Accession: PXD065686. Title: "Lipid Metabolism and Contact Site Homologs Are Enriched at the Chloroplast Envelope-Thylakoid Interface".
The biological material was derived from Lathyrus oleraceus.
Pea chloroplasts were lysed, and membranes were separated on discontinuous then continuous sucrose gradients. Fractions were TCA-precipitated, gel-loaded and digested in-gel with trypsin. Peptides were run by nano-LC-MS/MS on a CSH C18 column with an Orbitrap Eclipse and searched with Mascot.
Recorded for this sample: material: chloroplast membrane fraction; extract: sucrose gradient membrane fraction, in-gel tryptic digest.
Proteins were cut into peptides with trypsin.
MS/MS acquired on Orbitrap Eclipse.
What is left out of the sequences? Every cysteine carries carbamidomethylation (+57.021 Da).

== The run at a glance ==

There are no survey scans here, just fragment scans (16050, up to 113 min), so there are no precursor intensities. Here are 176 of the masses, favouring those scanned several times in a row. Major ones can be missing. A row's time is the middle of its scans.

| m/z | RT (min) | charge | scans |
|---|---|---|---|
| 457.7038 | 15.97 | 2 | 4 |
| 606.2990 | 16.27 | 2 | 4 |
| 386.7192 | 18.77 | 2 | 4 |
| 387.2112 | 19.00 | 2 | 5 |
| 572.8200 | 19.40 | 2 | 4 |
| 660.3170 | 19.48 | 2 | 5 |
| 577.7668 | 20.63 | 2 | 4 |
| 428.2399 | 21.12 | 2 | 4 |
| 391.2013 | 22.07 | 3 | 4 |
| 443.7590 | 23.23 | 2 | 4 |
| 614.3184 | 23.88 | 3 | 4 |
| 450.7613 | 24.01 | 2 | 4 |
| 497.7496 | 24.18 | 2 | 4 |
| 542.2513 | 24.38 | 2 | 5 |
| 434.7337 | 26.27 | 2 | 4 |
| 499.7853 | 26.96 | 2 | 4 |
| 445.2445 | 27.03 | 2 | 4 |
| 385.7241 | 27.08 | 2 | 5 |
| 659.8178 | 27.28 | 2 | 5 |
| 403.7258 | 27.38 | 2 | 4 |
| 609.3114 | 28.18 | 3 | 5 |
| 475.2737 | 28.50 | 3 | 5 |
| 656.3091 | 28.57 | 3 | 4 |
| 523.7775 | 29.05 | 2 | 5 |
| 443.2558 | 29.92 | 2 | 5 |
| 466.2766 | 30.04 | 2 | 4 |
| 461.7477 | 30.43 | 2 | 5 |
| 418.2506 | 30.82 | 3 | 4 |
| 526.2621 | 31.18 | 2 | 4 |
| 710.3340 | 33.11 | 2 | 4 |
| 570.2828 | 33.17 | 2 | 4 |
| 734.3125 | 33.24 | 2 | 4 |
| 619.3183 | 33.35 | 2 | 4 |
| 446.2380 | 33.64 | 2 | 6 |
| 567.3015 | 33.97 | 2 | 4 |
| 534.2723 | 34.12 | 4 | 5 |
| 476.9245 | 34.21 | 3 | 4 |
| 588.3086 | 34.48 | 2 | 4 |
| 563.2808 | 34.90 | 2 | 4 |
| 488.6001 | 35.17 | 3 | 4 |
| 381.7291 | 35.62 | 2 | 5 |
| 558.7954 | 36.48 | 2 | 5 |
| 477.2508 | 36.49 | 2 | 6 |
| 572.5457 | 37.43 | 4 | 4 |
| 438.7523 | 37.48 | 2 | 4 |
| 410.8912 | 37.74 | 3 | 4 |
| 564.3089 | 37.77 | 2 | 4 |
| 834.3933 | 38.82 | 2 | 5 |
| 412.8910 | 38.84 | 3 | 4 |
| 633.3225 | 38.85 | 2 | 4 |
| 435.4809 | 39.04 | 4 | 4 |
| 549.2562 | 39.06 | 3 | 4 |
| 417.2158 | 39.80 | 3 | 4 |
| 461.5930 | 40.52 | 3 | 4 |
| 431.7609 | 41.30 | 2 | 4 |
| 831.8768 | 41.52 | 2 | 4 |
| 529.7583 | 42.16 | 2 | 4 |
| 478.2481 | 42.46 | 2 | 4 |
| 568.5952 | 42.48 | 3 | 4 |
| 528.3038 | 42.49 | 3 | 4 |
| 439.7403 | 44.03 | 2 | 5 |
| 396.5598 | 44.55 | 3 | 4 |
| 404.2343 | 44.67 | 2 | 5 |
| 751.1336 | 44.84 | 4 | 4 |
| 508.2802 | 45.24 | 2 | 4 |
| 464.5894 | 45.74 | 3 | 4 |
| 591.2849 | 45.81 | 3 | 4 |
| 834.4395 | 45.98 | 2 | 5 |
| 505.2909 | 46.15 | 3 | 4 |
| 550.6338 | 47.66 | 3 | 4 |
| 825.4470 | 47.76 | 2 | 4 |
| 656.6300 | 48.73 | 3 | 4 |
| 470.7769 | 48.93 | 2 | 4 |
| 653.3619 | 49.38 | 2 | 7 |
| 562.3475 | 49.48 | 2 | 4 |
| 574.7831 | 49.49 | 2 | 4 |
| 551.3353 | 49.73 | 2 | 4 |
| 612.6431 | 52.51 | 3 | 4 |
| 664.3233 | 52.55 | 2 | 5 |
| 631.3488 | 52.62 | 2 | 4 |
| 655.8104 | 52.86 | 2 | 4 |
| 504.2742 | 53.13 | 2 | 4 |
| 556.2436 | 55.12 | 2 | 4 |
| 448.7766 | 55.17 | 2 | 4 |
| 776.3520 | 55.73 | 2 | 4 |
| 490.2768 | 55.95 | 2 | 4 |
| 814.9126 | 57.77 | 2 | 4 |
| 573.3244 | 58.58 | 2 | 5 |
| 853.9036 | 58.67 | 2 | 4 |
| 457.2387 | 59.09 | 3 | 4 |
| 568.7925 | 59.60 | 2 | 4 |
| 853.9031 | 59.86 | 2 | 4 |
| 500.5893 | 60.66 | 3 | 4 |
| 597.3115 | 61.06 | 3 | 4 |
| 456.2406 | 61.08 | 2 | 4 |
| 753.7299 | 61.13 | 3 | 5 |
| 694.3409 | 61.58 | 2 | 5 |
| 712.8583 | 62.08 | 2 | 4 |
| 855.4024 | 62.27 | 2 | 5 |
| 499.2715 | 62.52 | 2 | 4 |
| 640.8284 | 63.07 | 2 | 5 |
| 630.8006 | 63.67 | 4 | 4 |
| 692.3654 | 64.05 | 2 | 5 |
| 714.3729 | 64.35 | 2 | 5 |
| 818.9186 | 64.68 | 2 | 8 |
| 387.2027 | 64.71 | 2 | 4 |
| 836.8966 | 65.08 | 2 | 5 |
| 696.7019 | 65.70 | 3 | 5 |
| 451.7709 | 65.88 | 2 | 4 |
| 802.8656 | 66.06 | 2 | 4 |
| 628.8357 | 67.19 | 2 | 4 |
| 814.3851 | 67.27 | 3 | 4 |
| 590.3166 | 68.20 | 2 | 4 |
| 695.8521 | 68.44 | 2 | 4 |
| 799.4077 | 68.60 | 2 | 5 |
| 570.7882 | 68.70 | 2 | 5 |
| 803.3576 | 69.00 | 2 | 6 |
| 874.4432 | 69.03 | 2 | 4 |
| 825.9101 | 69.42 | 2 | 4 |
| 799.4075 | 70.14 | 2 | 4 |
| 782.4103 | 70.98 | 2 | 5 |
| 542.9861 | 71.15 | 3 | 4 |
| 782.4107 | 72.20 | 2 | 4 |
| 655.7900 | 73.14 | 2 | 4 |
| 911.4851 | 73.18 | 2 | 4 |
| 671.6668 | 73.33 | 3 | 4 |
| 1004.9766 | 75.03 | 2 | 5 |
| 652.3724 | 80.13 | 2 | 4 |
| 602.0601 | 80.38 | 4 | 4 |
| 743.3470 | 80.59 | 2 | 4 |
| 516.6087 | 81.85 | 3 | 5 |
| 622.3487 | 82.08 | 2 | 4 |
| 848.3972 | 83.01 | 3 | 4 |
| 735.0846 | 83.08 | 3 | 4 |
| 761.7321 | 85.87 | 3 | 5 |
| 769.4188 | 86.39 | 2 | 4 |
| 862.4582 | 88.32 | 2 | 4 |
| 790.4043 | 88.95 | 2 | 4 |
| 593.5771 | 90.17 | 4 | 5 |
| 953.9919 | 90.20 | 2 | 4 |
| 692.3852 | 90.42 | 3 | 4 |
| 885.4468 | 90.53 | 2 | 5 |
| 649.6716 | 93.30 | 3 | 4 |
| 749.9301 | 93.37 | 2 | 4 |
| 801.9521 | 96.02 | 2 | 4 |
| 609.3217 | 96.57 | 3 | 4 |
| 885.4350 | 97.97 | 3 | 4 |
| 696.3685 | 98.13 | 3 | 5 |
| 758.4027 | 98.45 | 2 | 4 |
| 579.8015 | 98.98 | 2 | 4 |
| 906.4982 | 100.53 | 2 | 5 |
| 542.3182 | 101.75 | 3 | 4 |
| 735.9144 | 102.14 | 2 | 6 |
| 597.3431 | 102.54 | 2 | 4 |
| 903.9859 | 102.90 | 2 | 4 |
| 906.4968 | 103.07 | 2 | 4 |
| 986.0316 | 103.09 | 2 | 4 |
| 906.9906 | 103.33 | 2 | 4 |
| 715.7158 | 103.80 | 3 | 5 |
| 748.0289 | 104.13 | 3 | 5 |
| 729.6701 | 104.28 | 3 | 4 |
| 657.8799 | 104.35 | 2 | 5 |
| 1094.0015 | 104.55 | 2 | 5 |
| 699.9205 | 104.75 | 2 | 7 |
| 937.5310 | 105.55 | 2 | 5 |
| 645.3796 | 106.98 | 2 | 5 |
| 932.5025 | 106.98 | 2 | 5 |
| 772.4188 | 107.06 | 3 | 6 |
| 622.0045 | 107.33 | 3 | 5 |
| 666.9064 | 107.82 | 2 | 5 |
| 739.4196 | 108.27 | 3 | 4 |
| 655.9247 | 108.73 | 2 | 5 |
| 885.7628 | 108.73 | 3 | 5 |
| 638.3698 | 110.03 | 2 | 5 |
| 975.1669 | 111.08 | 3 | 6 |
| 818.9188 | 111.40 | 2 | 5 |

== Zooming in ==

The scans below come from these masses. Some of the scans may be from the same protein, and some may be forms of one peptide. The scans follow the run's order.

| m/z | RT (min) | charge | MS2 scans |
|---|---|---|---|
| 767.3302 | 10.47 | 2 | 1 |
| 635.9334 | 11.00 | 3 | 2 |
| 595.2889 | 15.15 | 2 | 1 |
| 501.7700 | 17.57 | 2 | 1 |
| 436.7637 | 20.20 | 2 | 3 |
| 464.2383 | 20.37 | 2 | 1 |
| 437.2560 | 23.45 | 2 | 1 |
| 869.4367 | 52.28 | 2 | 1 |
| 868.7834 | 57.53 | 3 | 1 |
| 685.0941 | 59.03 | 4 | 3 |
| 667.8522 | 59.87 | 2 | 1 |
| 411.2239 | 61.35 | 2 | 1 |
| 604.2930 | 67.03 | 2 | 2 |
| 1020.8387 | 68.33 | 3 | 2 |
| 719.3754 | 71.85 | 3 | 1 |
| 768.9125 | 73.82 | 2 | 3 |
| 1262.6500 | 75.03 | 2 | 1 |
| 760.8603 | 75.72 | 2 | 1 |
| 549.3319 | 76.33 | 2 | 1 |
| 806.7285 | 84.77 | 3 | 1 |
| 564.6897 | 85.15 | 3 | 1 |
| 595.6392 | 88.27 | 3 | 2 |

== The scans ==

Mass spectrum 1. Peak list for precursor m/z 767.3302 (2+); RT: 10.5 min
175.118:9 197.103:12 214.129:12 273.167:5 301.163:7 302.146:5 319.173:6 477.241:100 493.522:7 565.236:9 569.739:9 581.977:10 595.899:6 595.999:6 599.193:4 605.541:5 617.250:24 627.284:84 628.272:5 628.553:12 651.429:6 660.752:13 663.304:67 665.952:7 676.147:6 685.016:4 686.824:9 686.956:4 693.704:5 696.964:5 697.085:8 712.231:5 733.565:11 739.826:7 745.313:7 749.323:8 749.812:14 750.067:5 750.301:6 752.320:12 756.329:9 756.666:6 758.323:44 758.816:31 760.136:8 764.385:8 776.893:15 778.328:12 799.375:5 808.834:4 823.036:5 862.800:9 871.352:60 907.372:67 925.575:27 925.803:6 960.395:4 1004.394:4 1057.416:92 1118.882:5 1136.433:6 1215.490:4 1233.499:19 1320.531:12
Proposed peptide: GRSPNDEDAN(deam)GTGSR
Posterior probability: 99%
Source protein: Uncharacterized protein (KIW84_064789, A0A9D4WFA7)
Annotation: y1 = 175.118, b2-NH3 = 197.103, b2 = 214.129, a3 = 273.167, b3 = 301.163, y3-NH3 = 302.146, y3 = 319.173, y5 = 477.241, y12²⁺ = 617.250, b6 = 627.284, y7 = 663.304, b7 = 756.329, parent-H2O²⁺ = 758.323, parent-NH3²⁺ = 758.816, y8 = 778.328, b8 = 871.352, y9 = 907.372, y10-H2O = 1004.394, b10 = 1057.416, y11 = 1136.433, b12 = 1215.490, y12 = 1233.499, y13 = 1320.531

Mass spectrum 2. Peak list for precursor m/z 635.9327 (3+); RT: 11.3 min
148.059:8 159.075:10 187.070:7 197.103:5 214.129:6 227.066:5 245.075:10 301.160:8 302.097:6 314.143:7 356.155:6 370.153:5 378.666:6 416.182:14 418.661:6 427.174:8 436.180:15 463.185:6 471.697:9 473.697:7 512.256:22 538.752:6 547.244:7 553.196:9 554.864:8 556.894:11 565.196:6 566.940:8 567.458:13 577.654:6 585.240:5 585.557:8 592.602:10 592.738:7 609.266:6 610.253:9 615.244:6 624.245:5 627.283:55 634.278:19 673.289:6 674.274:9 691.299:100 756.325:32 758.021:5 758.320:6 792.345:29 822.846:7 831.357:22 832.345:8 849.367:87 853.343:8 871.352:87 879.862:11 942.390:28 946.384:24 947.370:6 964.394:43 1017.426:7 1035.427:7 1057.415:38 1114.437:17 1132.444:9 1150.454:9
Compared with scan 1, this peptide measures about 372.13 Da heavier. The peaks in common include that scan's b2, b3, b6, b7, b8 and b10. Moved by the same mass: that scan's y1 to 547.244 (y4 here), y3 to 691.299 (y6 here), y5 to 849.367 (y8 here), y7 to 1035.427 (y10 here), y8 to 1150.454 (y11 here).
Proposed peptide: GRSPNDEDAN(deam)GTGSRENE
Posterior probability: 99%
Source protein: Uncharacterized protein (KIW84_064789, A0A9D4WFA7)
Annotation: y1 = 148.059, int(GT) = 159.075, int(DA) = 187.070, b2-NH3 = 197.103, b2 = 214.129, y2-NH3 = 245.075, b3 = 301.160, int(DAN(deam)) = 302.097, b6²⁺ = 314.143, b7-NH3²⁺ = 370.153, b7²⁺ = 378.666, y8-H2O²⁺ = 416.182, b8-H2O²⁺ = 427.174, b8²⁺ = 436.180, b9-NH3²⁺ = 463.185, b9²⁺ = 471.697, y9-H2O²⁺ = 473.697, b5 = 512.256, y4 = 547.244, b6-H2O = 609.266, b6-NH3 = 610.253, b6 = 627.283, y5 = 634.278, y6-H2O = 673.289, y6-NH3 = 674.274, y6 = 691.299, b7 = 756.325, b15²⁺ = 758.320, y7 = 792.345, b16²⁺ = 822.846, y8-H2O = 831.357, y8-NH3 = 832.345, y8 = 849.367, b8-H2O = 853.343, b8 = 871.352, b17²⁺ = 879.862, b9 = 942.390, y9-H2O = 946.384, y9-NH3 = 947.370, y9 = 964.394, y10-H2O = 1017.426, y10 = 1035.427, b10 = 1057.415, b11 = 1114.437, y11-H2O = 1132.444, y11 = 1150.454

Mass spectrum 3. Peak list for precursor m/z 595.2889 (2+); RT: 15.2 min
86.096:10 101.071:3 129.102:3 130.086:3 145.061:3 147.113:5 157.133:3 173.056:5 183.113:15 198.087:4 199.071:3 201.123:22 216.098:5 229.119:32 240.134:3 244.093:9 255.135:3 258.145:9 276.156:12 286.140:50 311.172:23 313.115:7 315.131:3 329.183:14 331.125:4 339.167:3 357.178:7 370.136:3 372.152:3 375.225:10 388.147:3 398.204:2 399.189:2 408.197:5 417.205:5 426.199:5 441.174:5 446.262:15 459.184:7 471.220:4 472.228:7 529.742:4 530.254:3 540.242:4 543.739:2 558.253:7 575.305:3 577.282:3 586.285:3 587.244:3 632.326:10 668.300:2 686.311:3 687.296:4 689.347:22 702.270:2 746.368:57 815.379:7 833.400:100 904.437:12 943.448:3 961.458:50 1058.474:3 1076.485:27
Proposed peptide: LDGASGGGEAVEK
Posterior probability: 99%
Source protein: Protein TIC 62, chloroplastic (TIC62, Q8SKU2)
Annotation: imm L/I = 86.096, y1-H2O = 129.102, y1-NH3 = 130.086, int(SG) = 145.061, y1 = 147.113, int(DG) = 173.056, int(GAS-H2O) = 198.087, a2 = 201.123, int(GAS) = 216.098, b2 = 229.119, int(DGA) = 244.093, a3 = 258.145, y2 = 276.156, b3 = 286.140, int(GGEA) = 315.131, a4 = 329.183, int(DGAS) = 331.125, b4-H2O = 339.167, b4 = 357.178, y3 = 375.225, y9-H2O²⁺ = 408.197, y9²⁺ = 417.205, b5-H2O = 426.199, y4 = 446.262, y11-H2O²⁺ = 472.228, y12-H2O²⁺ = 529.742, a7 = 530.254, b7-H2O = 540.242, b7 = 558.253, y5 = 575.305, parent-H2O²⁺ = 586.285, y6 = 632.326, y7 = 689.347, y8 = 746.368, y9 = 833.400, y10 = 904.437, y11-H2O = 943.448, y11 = 961.458, y12-H2O = 1058.474, y12 = 1076.485

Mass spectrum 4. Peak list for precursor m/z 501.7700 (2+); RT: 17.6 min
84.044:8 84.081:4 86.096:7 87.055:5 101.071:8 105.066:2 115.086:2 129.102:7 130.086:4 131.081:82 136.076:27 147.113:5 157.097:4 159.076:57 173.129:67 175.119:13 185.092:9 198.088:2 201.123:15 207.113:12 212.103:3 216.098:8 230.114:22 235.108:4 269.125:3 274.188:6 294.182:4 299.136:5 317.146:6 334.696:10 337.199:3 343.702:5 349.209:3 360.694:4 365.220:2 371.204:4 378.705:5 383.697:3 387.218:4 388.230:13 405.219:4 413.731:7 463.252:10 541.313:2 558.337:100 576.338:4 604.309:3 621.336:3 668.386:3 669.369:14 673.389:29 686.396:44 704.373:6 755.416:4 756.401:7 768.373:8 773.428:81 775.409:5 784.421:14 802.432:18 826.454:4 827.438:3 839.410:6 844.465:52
Proposed peptide: SAASQGLNVR
Posterior probability: 99%
Source protein: a variant or close relative of Chloroplast phosphoenolpyruvate/phosphate translocator (KIW84_053379, A4UTS3)
Annotation: imm Q-NH3 = 84.044, imm L/I = 86.096, imm N = 87.055, imm Q = 101.071, a2 = 131.081, b2 = 159.076, y1 = 175.119, int(SQ-H2O) = 198.088, b3-H2O = 212.103, int(SQ) = 216.098, b3 = 230.114, y2 = 274.188, b4-H2O = 299.136, b4 = 317.146, y6²⁺ = 343.702, y3-NH3 = 371.204, y7-NH3²⁺ = 378.705, y7²⁺ = 387.218, y3 = 388.230, y8-H2O²⁺ = 413.731, y5-NH3 = 541.313, y5 = 558.337, y6-NH3 = 669.369, y6 = 686.396, y7-H2O = 755.416, y7-NH3 = 756.401, y7 = 773.428, y8-H2O = 826.454, y8-NH3 = 827.438, y8 = 844.465
Likely also present: YAM(ox)QQAFK, 2+, precursor 501.74. Ions: y1 = 147.113, b2 = 235.108, y2 = 294.182, y3 = 365.220, y5 = 621.336, y6 = 768.373, y7 = 839.410

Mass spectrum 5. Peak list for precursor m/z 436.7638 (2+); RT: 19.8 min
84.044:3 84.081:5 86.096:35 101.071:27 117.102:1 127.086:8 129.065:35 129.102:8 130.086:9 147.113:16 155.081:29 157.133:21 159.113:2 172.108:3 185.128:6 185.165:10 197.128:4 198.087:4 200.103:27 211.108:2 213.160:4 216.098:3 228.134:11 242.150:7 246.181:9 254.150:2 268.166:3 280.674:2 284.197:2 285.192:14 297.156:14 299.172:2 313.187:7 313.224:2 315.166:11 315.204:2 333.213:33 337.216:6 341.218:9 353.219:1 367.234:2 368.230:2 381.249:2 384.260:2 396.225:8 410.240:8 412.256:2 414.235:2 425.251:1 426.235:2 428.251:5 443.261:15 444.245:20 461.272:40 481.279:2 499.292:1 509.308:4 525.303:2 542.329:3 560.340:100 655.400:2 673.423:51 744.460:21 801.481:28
Proposed peptide: AGALVQSVK
Posterior probability: 99%
Source protein: Protein TIC 62, chloroplastic (TIC62, Q8SKU2)
Annotation: imm Q-NH3 = 84.044, imm K-NH3 = 84.081, imm L/I = 86.096, a2 = 101.071, b2 = 129.065, y1-H2O = 129.102, y1-NH3 = 130.086, y1 = 147.113, int(AL-CO) = 157.133, a3 = 172.108, int(AL) = 185.128, int(LV-CO) = 185.165, int(QS-H2O) = 198.087, b3 = 200.103, int(LV) = 213.160, int(QS) = 216.098, int(VQ) = 228.134, int(GAL) = 242.150, y2 = 246.181, y5²⁺ = 280.674, int(ALV) = 284.197, a4 = 285.192, int(VQS-H2O) = 297.156, b4 = 313.187, int(VQS) = 315.166, y3-H2O = 315.204, y3 = 333.213, y6²⁺ = 337.216, int(LVQ) = 341.218, a5 = 384.260, b5 = 412.256, int(VQSV) = 414.235, parent-NH3²⁺ = 428.251, y4-H2O = 443.261, y4-NH3 = 444.245, y4 = 461.272, y5-H2O = 542.329, y5 = 560.340, y6 = 673.423, y7 = 744.460, y8 = 801.481

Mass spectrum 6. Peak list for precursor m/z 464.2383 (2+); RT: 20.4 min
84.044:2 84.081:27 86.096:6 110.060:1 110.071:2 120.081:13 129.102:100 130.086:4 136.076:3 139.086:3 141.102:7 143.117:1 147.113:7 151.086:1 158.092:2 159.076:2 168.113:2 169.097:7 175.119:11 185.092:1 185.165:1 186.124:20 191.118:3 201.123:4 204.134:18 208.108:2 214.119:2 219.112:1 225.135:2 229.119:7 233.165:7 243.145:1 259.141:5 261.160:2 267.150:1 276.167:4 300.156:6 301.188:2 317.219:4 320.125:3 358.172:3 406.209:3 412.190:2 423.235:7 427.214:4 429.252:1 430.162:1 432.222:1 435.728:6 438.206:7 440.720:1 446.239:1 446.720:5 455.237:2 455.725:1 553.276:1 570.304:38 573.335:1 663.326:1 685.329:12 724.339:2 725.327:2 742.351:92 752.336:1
Proposed peptide: GKGDFFTR
Posterior probability: 99%
Source protein: Uncharacterized protein (KIW84_074711, A0A9D4VRY9)
Annotation: imm K-NH3 = 84.081, imm F = 120.081, y1-NH3 = 158.092, b2-H2O = 168.113, b2-NH3 = 169.097, y1 = 175.119, b2 = 186.124, b3-H2O = 225.135, b3 = 243.145, y2-NH3 = 259.141, y2 = 276.167, int(GDF) = 320.125, b4 = 358.172, y3-NH3 = 406.209, y3 = 423.235, y7-NH3²⁺ = 427.214, y7²⁺ = 435.728, parent-H2O²⁺ = 455.237, parent-NH3²⁺ = 455.725, y4-NH3 = 553.276, y4 = 570.304, y5 = 685.329, y6-H2O = 724.339, y6-NH3 = 725.327, y6 = 742.351

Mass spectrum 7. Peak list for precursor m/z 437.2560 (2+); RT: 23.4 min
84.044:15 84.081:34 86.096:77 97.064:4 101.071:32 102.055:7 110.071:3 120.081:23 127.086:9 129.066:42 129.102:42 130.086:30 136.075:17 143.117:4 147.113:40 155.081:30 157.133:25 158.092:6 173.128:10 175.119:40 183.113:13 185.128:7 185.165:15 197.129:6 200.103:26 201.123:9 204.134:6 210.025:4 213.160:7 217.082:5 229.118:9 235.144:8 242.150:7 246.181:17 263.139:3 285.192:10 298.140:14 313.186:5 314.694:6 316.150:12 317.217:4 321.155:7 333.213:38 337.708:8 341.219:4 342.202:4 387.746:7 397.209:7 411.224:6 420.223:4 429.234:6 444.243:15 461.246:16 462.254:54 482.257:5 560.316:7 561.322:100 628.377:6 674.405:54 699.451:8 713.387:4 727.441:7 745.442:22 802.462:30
Relative to scan 5, this peptide measures about 0.98 Da heavier. The peaks in common include that scan's b2, b3, b4, y1, y2 and y3. Shifted by that mass, divided by the ion's charge: scan 5's y4 to 462.254, y5 to 561.322, y6 to 674.405, y6²⁺ to 337.708, y7 to 745.442.
Proposed peptide: AGALVQ(deam)SVK
Posterior probability: 99%
Source protein: Protein TIC 62, chloroplastic (TIC62, Q8SKU2)
Annotation: imm K-NH3 = 84.081, imm L/I = 86.096, a2 = 101.071, b2 = 129.066, y1-H2O = 129.102, y1-NH3 = 130.086, y1 = 147.113, int(AL-CO) = 157.133, int(AL) = 185.128, int(LV-CO) = 185.165, b3 = 200.103, int(VQ(deam)-CO) = 201.123, int(LV) = 213.160, int(Q(deam)S) = 217.082, int(VQ(deam)) = 229.118, int(GAL) = 242.150, y2 = 246.181, a4 = 285.192, int(VQ(deam)S-H2O) = 298.140, b4 = 313.186, int(VQ(deam)S) = 316.150, y3 = 333.213, y6²⁺ = 337.708, int(GALV) = 341.219, int(LVQ(deam)) = 342.202, int(LVQ(deam)S) = 429.234, y4-H2O = 444.243, y4 = 462.254, y5 = 561.322, y6 = 674.405, y7-H2O = 727.441, y7 = 745.442, y8 = 802.462

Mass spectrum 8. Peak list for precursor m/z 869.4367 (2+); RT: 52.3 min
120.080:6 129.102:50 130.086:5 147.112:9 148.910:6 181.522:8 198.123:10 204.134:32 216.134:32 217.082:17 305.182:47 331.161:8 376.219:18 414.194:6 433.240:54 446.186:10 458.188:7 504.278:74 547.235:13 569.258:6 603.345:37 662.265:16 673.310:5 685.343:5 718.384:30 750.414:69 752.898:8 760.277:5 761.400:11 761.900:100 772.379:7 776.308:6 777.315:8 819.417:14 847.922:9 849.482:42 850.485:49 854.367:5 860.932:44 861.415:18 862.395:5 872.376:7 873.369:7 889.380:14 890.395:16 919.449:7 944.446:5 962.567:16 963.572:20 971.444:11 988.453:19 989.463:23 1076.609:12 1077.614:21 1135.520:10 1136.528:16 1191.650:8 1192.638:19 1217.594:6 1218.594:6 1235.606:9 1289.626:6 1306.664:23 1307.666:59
Proposed peptide: TDSKDDNLVFVAGATGK
Posterior probability: 99%
Source protein: Protein TIC 62, chloroplastic (TIC62, Q8SKU2)
Annotation: imm F = 120.080, y1-H2O = 129.102, y1-NH3 = 130.086, y1 = 147.112, int(SK-H2O) = 198.123, y2 = 204.134, int(SK) = 216.134, b2 = 217.082, y3 = 305.182, int(DSK) = 331.161, y4 = 376.219, b4-H2O = 414.194, y5 = 433.240, int(DSKD) = 446.186, int(DDNL) = 458.188, y6 = 504.278, b5 = 547.235, y7 = 603.345, b6 = 662.265, b13-NH3²⁺ = 673.310, y8 = 750.414, y15²⁺ = 761.400, b7 = 776.308, y9 = 849.482, b8 = 889.380, y10 = 962.567, b9 = 988.453, b9 isotope = 989.463, y11 = 1076.609, b10 = 1135.520, y13-NH3 = 1289.626, y13 = 1306.664

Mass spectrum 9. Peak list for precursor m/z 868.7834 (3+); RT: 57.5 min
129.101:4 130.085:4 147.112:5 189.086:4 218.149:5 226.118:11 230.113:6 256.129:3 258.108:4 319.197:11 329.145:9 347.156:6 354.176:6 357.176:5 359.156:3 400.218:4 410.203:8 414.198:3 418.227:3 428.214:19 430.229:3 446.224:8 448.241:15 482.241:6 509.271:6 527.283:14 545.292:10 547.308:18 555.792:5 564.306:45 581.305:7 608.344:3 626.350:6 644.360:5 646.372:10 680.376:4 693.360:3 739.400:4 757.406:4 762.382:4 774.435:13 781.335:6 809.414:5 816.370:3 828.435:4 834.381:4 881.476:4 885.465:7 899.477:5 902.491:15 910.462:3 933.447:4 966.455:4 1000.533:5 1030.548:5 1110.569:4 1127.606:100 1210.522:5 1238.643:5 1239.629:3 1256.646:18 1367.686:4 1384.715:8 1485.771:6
Proposed peptide: STGTVVVTTATTTQQ(deam)PQQQVVETAK
Posterior probability: 98%
Source protein: Uncharacterized protein (KIW84_064789, A0A9D4WFA7)
Annotation: y1-H2O = 129.101, y1-NH3 = 130.085, y1 = 147.112, b2 = 189.086, y2 = 218.149, int(PQ) = 226.118, int(TQ) = 230.113, int(QQ(deam)) = 258.108, y3 = 319.197, b4-H2O = 329.145, b4 = 347.156, int(PQQ) = 354.176, int(TQQ(deam)) = 359.156, a5 = 418.227, b5-H2O = 428.214, y4-H2O = 430.229, b5 = 446.224, y4 = 448.241, b6-H2O = 527.283, b6 = 545.292, y5 = 547.308, y10-NH3²⁺ = 555.792, y10²⁺ = 564.306, int(PQQQV) = 581.305, b7-H2O = 626.350, b7 = 644.360, y6 = 646.372, int(PQQQVV) = 680.376, y7-NH3 = 757.406, y7 = 774.435, y8-NH3 = 885.465, b10-H2O = 899.477, y8 = 902.491, b11-H2O = 1000.533, y9 = 1030.548, y10-NH3 = 1110.569, y10 = 1127.606, y11-H2O = 1238.643, y11-NH3 = 1239.629, y11 = 1256.646, y12-NH3 = 1367.686, y12 = 1384.715

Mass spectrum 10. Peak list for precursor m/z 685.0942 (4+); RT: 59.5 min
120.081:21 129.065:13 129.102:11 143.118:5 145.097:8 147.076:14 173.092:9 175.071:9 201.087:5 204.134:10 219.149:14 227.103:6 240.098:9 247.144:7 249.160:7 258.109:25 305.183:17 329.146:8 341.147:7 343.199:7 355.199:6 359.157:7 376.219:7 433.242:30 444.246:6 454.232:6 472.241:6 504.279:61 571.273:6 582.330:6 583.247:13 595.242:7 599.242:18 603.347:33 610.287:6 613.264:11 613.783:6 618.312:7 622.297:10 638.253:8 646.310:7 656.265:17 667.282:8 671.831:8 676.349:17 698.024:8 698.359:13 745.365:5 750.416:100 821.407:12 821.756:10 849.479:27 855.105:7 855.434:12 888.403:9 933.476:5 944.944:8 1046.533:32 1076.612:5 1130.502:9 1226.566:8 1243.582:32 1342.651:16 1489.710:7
Against scan 8, this peptide measures about 999.49 Da heavier. Recurring here: scan 8's y3, y4, y5, y6, y7, y8, y9 and y11.
Proposed peptide: SSTAEGIPEKTDSKDDNLVFVAGATGK
Posterior probability: 99%
Source protein: Protein TIC 62, chloroplastic (TIC62, Q8SKU2)
Annotation: imm F = 120.081, int(AG) = 129.065, y1-H2O = 129.102, int(TA-CO) = 145.097, a2 = 147.076, int(TA) = 173.092, b2 = 175.071, int(AE) = 201.087, y2 = 204.134, int(VF-CO) = 219.149, int(PE) = 227.103, int(VF) = 247.144, b3-H2O = 258.109, y3 = 305.183, b4-H2O = 329.146, int(PEK) = 355.199, int(KDD) = 359.157, y4 = 376.219, y5 = 433.242, y6 = 504.279, int(PEKTD) = 571.273, y7 = 603.347, a7 = 618.312, b7 = 646.310, y20³⁺ = 698.024, y20³⁺ isotope = 698.359, b21³⁺ = 745.365, y8 = 750.416, y9 = 849.479, y25³⁺ = 855.105, y25³⁺ isotope = 855.434, b17²⁺ = 888.403, y18²⁺ = 933.476, b18²⁺ = 944.944, y20²⁺ = 1046.533, y11 = 1076.612

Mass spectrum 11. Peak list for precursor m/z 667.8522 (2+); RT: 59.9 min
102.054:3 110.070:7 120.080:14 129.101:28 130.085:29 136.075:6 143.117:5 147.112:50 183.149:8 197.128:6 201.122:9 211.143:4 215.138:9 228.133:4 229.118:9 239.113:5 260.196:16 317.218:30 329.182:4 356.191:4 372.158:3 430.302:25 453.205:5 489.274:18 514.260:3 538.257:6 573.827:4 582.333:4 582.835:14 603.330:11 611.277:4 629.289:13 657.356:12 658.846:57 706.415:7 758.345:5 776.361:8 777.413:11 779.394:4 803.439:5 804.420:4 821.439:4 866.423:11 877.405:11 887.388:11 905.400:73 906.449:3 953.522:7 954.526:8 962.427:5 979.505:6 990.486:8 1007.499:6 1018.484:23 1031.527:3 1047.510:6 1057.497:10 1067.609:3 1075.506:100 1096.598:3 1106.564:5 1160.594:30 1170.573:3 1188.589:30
Proposed peptide: EIDRDFEIGIK
Posterior probability: 99%
Source protein: Uncharacterized protein (KIW84_074711, A0A9D4VRY9)
Annotation: a1 = 102.054, imm F = 120.080, y1-H2O = 129.101, y1-NH3 = 130.085, y1 = 147.112, int(ID-CO) = 201.122, a2 = 215.138, int(ID) = 229.118, y2 = 260.196, y3 = 317.218, y4 = 430.302, b7²⁺ = 453.205, y8²⁺ = 489.274, b4 = 514.260, b9²⁺ = 538.257, y10²⁺ = 603.330, b5-H2O = 611.277, b5 = 629.289, parent-H2O²⁺ = 658.846, y6 = 706.415, b6-H2O = 758.345, b6 = 776.361, y7-NH3 = 804.420, y7 = 821.439, a7 = 877.405, b7-H2O = 887.388, b7 = 905.400, a8 = 990.486, b8 = 1018.484, a9 = 1047.510, b9-H2O = 1057.497, b9 = 1075.506, a10 = 1160.594, b10-H2O = 1170.573, b10 = 1188.589

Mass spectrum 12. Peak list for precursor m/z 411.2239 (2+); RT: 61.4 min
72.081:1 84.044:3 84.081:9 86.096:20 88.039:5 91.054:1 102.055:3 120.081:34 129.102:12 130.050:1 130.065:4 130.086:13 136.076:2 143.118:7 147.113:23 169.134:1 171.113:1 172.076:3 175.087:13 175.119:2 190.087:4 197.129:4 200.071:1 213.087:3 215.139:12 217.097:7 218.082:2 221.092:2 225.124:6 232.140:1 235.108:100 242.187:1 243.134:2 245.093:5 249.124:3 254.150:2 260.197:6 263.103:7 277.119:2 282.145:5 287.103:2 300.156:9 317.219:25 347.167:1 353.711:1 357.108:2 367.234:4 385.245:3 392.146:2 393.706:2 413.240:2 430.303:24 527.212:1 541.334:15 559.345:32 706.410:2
Compared with scan 11, the neutral mass is about 513.26 Da lighter. Shared peaks include that scan's y1, y2, y3, y4 and y6. Moved by the same mass: that scan's b6 to 263.103 (b2 here), b7 to 392.146 (b3 here).
Proposed peptide: DFEIGIK
Posterior probability: 99%
Source protein: Uncharacterized protein (KIW84_074711, A0A9D4VRY9)
Annotation: imm E-H2O = 84.044, imm K-NH3 = 84.081, imm L/I = 86.096, a1 = 88.039, imm E = 102.055, imm F = 120.081, y1-H2O = 129.102, y1-NH3 = 130.086, int(IG-CO) = 143.118, y1 = 147.113, int(IG) = 171.113, int(EI-CO) = 215.139, int(EI-H2O) = 225.124, a2 = 235.108, y2-H2O = 242.187, int(EI) = 243.134, b2-H2O = 245.093, int(FE-CO) = 249.124, y2 = 260.197, b2 = 263.103, int(FE) = 277.119, int(EIG-H2O) = 282.145, int(EIG) = 300.156, y3 = 317.219, y6²⁺ = 353.711, b3 = 392.146, int(EIGI) = 413.240, y4 = 430.303, y5-H2O = 541.334, y5 = 559.345, y6 = 706.410

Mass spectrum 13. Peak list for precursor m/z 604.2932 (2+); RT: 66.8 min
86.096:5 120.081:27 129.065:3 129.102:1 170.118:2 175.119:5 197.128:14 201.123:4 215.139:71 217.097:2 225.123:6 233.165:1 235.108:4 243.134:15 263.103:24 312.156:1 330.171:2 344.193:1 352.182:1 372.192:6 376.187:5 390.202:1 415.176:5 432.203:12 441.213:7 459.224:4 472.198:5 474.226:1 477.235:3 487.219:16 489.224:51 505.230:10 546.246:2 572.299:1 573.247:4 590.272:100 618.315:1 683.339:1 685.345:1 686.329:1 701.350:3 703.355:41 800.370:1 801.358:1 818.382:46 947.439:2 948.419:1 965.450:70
Proposed peptide: EIFDITGPCR
Posterior probability: 99%
Source protein: Protein TIC 62, chloroplastic (TIC62, Q8SKU2)
Annotation: imm L/I = 86.096, imm F = 120.081, y1 = 175.119, a2 = 215.139, b2-H2O = 225.123, int(FD-CO) = 235.108, b2 = 243.134, int(FD) = 263.103, y6²⁺ = 352.182, b3-H2O = 372.192, int(IFD) = 376.187, b3 = 390.202, y3-NH3 = 415.176, y3 = 432.203, y4-NH3 = 472.198, y8-H2O²⁺ = 474.226, a4 = 477.235, b4-H2O = 487.219, y4 = 489.224, b4 = 505.230, y5-NH3 = 573.247, y5 = 590.272, b5 = 618.315, y6-H2O = 685.345, y6-NH3 = 686.329, b6-H2O = 701.350, y6 = 703.355, y7-H2O = 800.370, y7-NH3 = 801.358, y7 = 818.382, y8-H2O = 947.439, y8-NH3 = 948.419, y8 = 965.450

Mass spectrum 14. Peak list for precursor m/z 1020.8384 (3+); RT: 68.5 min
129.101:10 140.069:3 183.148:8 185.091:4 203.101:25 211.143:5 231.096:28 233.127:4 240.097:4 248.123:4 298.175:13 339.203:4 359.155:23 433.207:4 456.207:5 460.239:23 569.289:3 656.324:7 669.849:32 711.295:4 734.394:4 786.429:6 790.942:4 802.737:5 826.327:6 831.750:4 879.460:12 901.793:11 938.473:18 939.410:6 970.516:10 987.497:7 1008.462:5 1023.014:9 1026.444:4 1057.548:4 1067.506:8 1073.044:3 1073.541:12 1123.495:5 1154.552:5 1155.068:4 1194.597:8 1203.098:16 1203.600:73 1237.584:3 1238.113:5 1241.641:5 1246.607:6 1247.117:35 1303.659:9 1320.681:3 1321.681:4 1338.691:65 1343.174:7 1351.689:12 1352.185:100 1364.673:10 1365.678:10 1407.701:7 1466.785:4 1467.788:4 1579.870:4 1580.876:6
Proposed peptide: TEQPLSPYTAYDDLKPPSSPSPTKPSEK
Posterior probability: 99%
Source protein: Protein TIC 62, chloroplastic (TIC62, Q8SKU2)
Annotation: y1-H2O = 129.101, int(PL-CO) = 183.148, int(SP) = 185.091, a2 = 203.101, int(PL) = 211.143, b2 = 231.096, int(PLS) = 298.175, int(QPL) = 339.203, b3 = 359.155, int(PYTA) = 433.207, b4 = 456.207, y4 = 460.239, b5 = 569.289, b6 = 656.324, y13²⁺ = 669.849, int(PYTAYD) = 711.295, y7 = 786.429, y9 = 970.516, y10 = 1057.548, y20²⁺ = 1073.044, y21²⁺ = 1154.552, y22-NH3²⁺ = 1194.597, y22²⁺ = 1203.098, y23-H2O²⁺ = 1237.584, y23-NH3²⁺ = 1238.113, y12 = 1241.641, y23²⁺ = 1246.607, y13-H2O = 1320.681, y13-NH3 = 1321.681, y13 = 1338.691, y25-NH3²⁺ = 1343.174, y25²⁺ = 1351.689, y14 = 1466.785, y14 isotope = 1467.788, y15 = 1579.870, y15 isotope = 1580.876

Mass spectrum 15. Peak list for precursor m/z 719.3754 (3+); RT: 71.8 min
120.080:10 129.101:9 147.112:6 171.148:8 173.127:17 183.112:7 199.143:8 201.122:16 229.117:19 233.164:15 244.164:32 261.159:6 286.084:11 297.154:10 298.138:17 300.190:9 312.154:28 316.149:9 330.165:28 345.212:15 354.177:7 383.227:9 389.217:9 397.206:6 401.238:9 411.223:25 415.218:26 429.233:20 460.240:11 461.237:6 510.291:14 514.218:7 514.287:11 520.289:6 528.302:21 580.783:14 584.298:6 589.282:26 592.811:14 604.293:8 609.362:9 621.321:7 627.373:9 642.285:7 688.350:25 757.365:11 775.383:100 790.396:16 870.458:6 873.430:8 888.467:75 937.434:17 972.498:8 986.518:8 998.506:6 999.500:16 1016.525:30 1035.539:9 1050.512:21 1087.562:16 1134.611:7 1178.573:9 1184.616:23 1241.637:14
Proposed peptide: IDTVVVSSNGPAQLSVEDTPK
Posterior probability: 99%
Source protein: a variant or close relative of Protein TIC 62, chloroplastic (TIC62, Q8SKU2)
Annotation: y1-H2O = 129.101, y1 = 147.112, int(VV-CO) = 171.148, int(VV) = 199.143, a2 = 201.122, b2 = 229.117, y2 = 244.164, int(PAQ) = 297.154, int(DTV-H2O) = 298.138, int(TVV) = 300.190, b3-H2O = 312.154, int(DTV) = 316.149, b3 = 330.165, y3 = 345.212, int(GPAQ) = 354.177, a4 = 401.238, b4-H2O = 411.223, int(DTVV) = 415.218, b4 = 429.233, y4 = 460.240, b5-H2O = 510.291, b5 = 528.302, y11-NH3²⁺ = 584.298, y5 = 589.282, y11²⁺ = 592.811, b6-H2O = 609.362, y12²⁺ = 621.321, b6 = 627.373, y6 = 688.350, y7-H2O = 757.365, y7 = 775.383, y8-H2O = 870.458, y8 = 888.467, b10 = 972.498, y9-H2O = 998.506, y9-NH3 = 999.500, y9 = 1016.525, y10 = 1087.562, y11 = 1184.616, y12 = 1241.637

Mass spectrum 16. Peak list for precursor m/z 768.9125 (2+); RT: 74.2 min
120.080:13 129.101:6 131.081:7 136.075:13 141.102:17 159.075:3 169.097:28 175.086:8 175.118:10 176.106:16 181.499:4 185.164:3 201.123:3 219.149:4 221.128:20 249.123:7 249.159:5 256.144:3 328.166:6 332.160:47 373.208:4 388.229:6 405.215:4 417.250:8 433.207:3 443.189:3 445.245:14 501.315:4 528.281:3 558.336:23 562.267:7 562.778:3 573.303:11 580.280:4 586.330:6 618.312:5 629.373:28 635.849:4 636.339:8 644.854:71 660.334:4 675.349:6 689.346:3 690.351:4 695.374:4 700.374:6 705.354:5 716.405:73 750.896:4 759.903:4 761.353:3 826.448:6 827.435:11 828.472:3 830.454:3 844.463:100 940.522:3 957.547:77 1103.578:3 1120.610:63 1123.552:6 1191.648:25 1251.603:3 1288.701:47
Proposed peptide: FTPAYLQSAGLNVR
Posterior probability: 99%
Source protein: Chloroplast phosphoenolpyruvate/phosphate translocator (KIW84_053379, A4UTS3)
Annotation: imm F = 120.080, int(SA-CO) = 131.081, imm Y = 136.075, int(PA-CO) = 141.102, int(SA) = 159.075, int(PA) = 169.097, y1 = 175.118, a2 = 221.128, b2 = 249.123, b3-H2O = 328.166, int(PAY) = 332.160, y3 = 388.229, int(YLQ) = 405.215, int(TPAY) = 433.207, int(PAYL) = 445.245, y4 = 501.315, y5 = 558.336, b5-H2O = 562.267, int(PAYLQ) = 573.303, b5 = 580.280, y6 = 629.373, y12-H2O²⁺ = 635.849, y12-NH3²⁺ = 636.339, y12²⁺ = 644.854, int(PAYLQS) = 660.334, b6-H2O = 675.349, y13²⁺ = 695.374, y7 = 716.405, parent-H2O²⁺ = 759.903, y8-H2O = 826.448, y8-NH3 = 827.435, y8 = 844.463, y9-NH3 = 940.522, y9 = 957.547, y10-NH3 = 1103.578, y10 = 1120.610, y11 = 1191.648, y12 = 1288.701

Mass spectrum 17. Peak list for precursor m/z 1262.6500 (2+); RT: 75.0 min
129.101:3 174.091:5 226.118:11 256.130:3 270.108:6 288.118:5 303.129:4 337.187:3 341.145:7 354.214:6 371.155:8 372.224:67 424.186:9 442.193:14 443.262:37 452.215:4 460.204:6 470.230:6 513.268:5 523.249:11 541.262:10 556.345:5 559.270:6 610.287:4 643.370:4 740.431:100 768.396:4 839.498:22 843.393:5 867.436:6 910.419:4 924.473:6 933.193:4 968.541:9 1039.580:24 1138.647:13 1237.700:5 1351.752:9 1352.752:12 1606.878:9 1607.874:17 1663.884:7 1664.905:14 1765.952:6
Proposed peptide: ADTATVSNTGPSANVVAEVPSIAPQK
Posterior probability: 99%
Source protein: Protein TIC 62, chloroplastic (TIC62, Q8SKU2)
Annotation: y1-H2O = 129.101, int(PQ) = 226.118, int(TGP) = 256.130, b3-H2O = 270.108, b3 = 288.118, int(SNT) = 303.129, b4-H2O = 341.145, y3-H2O = 354.214, y3 = 372.224, b5-H2O = 442.193, y4 = 443.262, b5 = 460.204, b6-H2O = 541.262, y5 = 556.345, b6 = 559.270, y6 = 643.370, y7 = 740.431, y8 = 839.498, b9-H2O = 843.393, y9 = 968.541, y10 = 1039.580, y11 = 1138.647, y12 = 1237.700, y13 = 1351.752, y13 isotope = 1352.752, y16 = 1606.878, y16 isotope = 1607.874, y17 = 1663.884

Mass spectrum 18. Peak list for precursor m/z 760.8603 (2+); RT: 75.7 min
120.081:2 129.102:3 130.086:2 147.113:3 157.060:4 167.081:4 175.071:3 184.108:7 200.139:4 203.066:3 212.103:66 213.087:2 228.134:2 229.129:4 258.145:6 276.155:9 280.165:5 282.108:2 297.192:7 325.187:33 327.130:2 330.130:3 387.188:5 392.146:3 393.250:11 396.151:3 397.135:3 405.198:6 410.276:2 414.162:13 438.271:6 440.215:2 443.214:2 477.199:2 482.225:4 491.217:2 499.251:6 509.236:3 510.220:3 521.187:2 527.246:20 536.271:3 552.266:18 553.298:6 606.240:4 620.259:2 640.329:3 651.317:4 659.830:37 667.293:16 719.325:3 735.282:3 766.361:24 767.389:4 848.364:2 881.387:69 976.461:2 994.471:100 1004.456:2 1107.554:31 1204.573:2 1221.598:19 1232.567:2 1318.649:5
Proposed peptide: SDPNIIDVDFEEK
Posterior probability: 99%
Source protein: Uncharacterized protein (KIW84_074711, A0A9D4VRY9)
Annotation: imm F = 120.081, y1-H2O = 129.102, y1-NH3 = 130.086, y1 = 147.113, a2 = 175.071, int(PN-CO) = 184.108, int(NI-CO) = 200.139, b2 = 203.066, int(PN) = 212.103, int(DP) = 213.087, int(NI) = 228.134, y2-H2O = 258.145, y2 = 276.155, b3-H2O = 282.108, int(PNI) = 325.187, int(DPN) = 327.130, int(DVD) = 330.130, y3-H2O = 387.188, int(DFE) = 392.146, b4-H2O = 396.151, b4-NH3 = 397.135, y3 = 405.198, b4 = 414.162, int(PNII) = 438.271, int(DPNI) = 440.215, int(IDVD) = 443.214, int(DVDF) = 477.199, int(VDFE) = 491.217, a5 = 499.251, b5-H2O = 509.236, b5-NH3 = 510.220, int(DFEE) = 521.187, b5 = 527.246, y4 = 552.266, int(PNIID) = 553.298, b6 = 640.329, y11-NH3²⁺ = 651.317, y11²⁺ = 659.830, y5 = 667.293, y6 = 766.361, y7 = 881.387, y8-H2O = 976.461, y8 = 994.471, y9 = 1107.554, y10-NH3 = 1204.573, y10 = 1221.598, y11 = 1318.649

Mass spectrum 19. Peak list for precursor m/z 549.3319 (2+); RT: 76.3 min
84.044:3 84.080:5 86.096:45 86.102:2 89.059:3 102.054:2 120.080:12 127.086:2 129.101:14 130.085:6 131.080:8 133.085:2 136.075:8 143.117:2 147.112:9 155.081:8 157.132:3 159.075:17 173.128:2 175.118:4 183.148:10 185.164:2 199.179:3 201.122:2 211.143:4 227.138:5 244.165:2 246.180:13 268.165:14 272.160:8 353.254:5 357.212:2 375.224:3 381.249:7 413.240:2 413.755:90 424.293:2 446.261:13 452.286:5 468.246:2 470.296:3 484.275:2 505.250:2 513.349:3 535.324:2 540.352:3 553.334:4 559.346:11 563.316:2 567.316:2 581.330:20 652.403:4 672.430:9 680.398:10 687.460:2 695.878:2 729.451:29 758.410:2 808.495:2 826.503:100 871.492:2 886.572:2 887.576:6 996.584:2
Proposed peptide: TGLPGLIAEVK
Posterior probability: 99%
Source protein: indole-3-glycerol-phosphate synthase (KIW84_014981, A0A9D5BPV9)
Annotation: imm E-H2O = 84.044, imm K-NH3 = 84.080, imm L/I = 86.096, imm E = 102.054, int(PG-CO) = 127.086, y1-H2O = 129.101, y1-NH3 = 130.085, a2 = 131.080, y1 = 147.112, int(PG) = 155.081, b2 = 159.075, int(LP-CO) = 183.148, int(LP) = 211.143, a3 = 244.165, y2 = 246.180, int(GLP) = 268.165, b3 = 272.160, y3-H2O = 357.212, y3 = 375.224, int(LPGL) = 381.249, int(IAEV) = 413.240, y8²⁺ = 413.755, y4 = 446.261, int(PGLIA) = 452.286, y9²⁺ = 470.296, y5 = 559.346, int(PGLIAE) = 581.330, b7 = 652.403, y6 = 672.430, y7 = 729.451, y8-H2O = 808.495, y8 = 826.503

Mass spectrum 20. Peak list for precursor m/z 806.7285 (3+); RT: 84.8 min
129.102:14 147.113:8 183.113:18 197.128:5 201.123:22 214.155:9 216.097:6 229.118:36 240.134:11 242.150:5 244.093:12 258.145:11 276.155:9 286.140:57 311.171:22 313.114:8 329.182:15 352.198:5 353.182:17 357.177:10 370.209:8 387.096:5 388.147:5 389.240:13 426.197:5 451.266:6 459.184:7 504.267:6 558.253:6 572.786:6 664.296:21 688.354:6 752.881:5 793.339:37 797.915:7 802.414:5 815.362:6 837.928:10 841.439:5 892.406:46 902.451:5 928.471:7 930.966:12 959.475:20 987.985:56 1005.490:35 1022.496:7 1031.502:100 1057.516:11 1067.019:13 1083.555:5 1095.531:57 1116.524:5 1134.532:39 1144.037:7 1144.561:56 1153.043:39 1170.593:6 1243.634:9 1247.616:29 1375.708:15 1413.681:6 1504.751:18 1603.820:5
Against scan 3, this peptide measures about 1228.60 Da heavier. Recurring here: that scan's b2, b3, b4, b7, y1 and y2. Moved by the same mass, divided by the ion's charge: that scan's y3 to 1603.820 (y13 here), y9²⁺ to 1031.502 (y19²⁺ here).
Proposed peptide: LDGASGGGEAVEKLEIVECDLEK
Posterior probability: 99%
Source protein: Protein TIC 62, chloroplastic (TIC62, Q8SKU2)
Annotation: y1-H2O = 129.102, y1 = 147.113, a2 = 201.123, int(GAS) = 216.097, b2 = 229.118, int(DGA) = 244.093, a3 = 258.145, y2 = 276.155, b3 = 286.140, a4 = 329.182, b4 = 357.177, y3 = 389.240, b5-H2O = 426.197, y4 = 504.267, b7 = 558.253, y5 = 664.296, y11²⁺ = 688.354, y12²⁺ = 752.881, y6 = 793.339, y13²⁺ = 802.414, y14²⁺ = 837.928, y7 = 892.406, y15²⁺ = 902.451, y16²⁺ = 930.966, y17²⁺ = 959.475, y18²⁺ = 987.985, y8 = 1005.490, y19-H2O²⁺ = 1022.496, y19²⁺ = 1031.502, y20²⁺ = 1067.019, y21²⁺ = 1095.531, y9-H2O = 1116.524, y9 = 1134.532, y22-H2O²⁺ = 1144.037, y22²⁺ = 1153.043, y10 = 1247.616, y11 = 1375.708, b15 = 1413.681, y12 = 1504.751, y13 = 1603.820

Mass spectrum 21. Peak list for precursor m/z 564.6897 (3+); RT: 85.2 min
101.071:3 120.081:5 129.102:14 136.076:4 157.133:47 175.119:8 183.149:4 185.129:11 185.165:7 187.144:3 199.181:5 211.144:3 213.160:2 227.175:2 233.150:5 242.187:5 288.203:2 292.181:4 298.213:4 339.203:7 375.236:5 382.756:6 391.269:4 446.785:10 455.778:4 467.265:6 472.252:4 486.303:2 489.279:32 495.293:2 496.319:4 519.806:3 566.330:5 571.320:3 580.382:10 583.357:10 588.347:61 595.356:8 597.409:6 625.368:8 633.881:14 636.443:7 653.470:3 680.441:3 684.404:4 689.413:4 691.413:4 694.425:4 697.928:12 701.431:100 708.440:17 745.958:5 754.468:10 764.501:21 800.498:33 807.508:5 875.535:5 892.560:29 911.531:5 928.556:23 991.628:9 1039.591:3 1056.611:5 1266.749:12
Proposed peptide: AIIKPLQQVLVNSLR
Posterior probability: 99%
Source protein: ACT domain-containing protein ACR (KIW84_058391, A0A9D5APB7)
Annotation: imm Q = 101.071, a2 = 157.133, y1 = 175.119, int(PL-CO) = 183.149, b2 = 185.129, int(VL-CO) = 185.165, int(II-CO) = 199.181, int(PL) = 211.144, int(VL) = 213.160, int(II) = 227.175, int(IK) = 242.187, y2 = 288.203, b3 = 298.213, int(PLQ) = 339.203, y3 = 375.236, b7²⁺ = 382.756, b8²⁺ = 446.785, y8-H2O²⁺ = 455.778, int(PLQQ) = 467.265, y4-NH3 = 472.252, y4 = 489.279, b9²⁺ = 496.319, y9-H2O²⁺ = 519.806, int(PLQQV) = 566.330, y5-NH3 = 571.320, y5 = 588.347, y11-NH3²⁺ = 625.368, y11²⁺ = 633.881, b6 = 636.443, y6-NH3 = 684.404, y12-NH3²⁺ = 689.413, b13-NH3²⁺ = 694.425, y12²⁺ = 697.928, y6 = 701.431, y13-NH3²⁺ = 745.958, y13²⁺ = 754.468, b7 = 764.501, y7 = 800.498, b8-NH3 = 875.535, b8 = 892.560, y8-NH3 = 911.531, y8 = 928.556, b9 = 991.628, y9-NH3 = 1039.591, y9 = 1056.611, y11 = 1266.749

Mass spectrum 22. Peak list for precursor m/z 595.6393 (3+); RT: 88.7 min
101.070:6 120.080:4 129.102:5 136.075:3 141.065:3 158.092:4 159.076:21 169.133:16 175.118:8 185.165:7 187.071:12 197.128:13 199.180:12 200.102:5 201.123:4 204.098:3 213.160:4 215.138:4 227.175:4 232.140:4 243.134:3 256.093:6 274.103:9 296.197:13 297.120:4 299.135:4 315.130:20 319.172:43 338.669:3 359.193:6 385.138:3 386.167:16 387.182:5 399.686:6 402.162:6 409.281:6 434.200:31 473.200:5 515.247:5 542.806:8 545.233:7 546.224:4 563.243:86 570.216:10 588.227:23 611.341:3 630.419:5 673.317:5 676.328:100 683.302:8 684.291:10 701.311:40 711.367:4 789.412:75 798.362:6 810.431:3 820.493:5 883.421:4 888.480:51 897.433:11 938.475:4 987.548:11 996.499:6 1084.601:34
Proposed peptide: unknown

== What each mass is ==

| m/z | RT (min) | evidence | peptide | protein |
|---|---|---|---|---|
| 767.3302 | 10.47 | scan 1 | GRSPNDEDAN(deam)GTGSR | Uncharacterized protein (A0A9D4WFA7) |
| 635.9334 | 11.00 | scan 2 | GRSPNDEDAN(deam)GTGSRENE | Uncharacterized protein (A0A9D4WFA7) |
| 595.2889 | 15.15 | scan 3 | LDGASGGGEAVEK | TIC62 |
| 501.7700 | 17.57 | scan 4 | SAASQGLNVR | a variant or close relative of Chloroplast phosphoenolpyruvate/phosphate translocator (A4UTS3) |
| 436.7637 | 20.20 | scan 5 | AGALVQSVK | TIC62 |
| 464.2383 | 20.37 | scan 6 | GKGDFFTR | Uncharacterized protein (A0A9D4VRY9) |
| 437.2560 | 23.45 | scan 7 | AGALVQ(deam)SVK | TIC62 |
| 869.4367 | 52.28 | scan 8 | TDSKDDNLVFVAGATGK | TIC62 |
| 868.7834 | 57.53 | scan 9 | STGTVVVTTATTTQQ(deam)PQQQVVETAK | Uncharacterized protein (A0A9D4WFA7) |
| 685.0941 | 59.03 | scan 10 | SSTAEGIPEKTDSKDDNLVFVAGATGK | TIC62 |
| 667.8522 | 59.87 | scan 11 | EIDRDFEIGIK | Uncharacterized protein (A0A9D4VRY9) |
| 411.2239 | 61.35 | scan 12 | DFEIGIK | Uncharacterized protein (A0A9D4VRY9) |
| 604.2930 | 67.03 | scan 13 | EIFDITGPCR | TIC62 |
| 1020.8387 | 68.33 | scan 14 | TEQPLSPYTAYDDLKPPSSPSPTKPSEK | TIC62 |
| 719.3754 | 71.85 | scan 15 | IDTVVVSSNGPAQLSVEDTPK | a variant or close relative of TIC62 |
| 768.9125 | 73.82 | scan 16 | FTPAYLQSAGLNVR | Chloroplast phosphoenolpyruvate/phosphate translocator (A4UTS3) |
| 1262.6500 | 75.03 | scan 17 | ADTATVSNTGPSANVVAEVPSIAPQK | TIC62 |
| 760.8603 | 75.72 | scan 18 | SDPNIIDVDFEEK | Uncharacterized protein (A0A9D4VRY9) |
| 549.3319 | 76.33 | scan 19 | TGLPGLIAEVK | indole-3-glycerol-phosphate synthase (A0A9D5BPV9) |
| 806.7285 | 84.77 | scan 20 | LDGASGGGEAVEKLEIVECDLEK | TIC62 |
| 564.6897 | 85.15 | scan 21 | AIIKPLQQVLVNSLR | ACT domain-containing protein ACR (A0A9D5APB7) |
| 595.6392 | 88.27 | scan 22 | unlabelled | - |

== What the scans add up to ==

- Scans 1, 2 and 9: 3 peptides of Uncharacterized protein (KIW84_064789, A0A9D4WFA7). These scans cover residues 31-55 and 158-175 of its 175 residues.
- Scans 3, 5, 7, 8, 10, 13, 14, 15, 17 and 20: 9 peptides of Protein TIC 62, chloroplastic (TIC62, Q8SKU2) or of its close relatives.
- Scans 4 and 16: 2 peptides of Chloroplast phosphoenolpyruvate/phosphate translocator (KIW84_053379, A4UTS3) or of its close relatives.
- Scans 6, 11, 12 and 18: 4 peptides of Uncharacterized protein (KIW84_074711, A0A9D4VRY9). These scans cover residues 132-142, 248-255 and 265-277 of its 277 residues.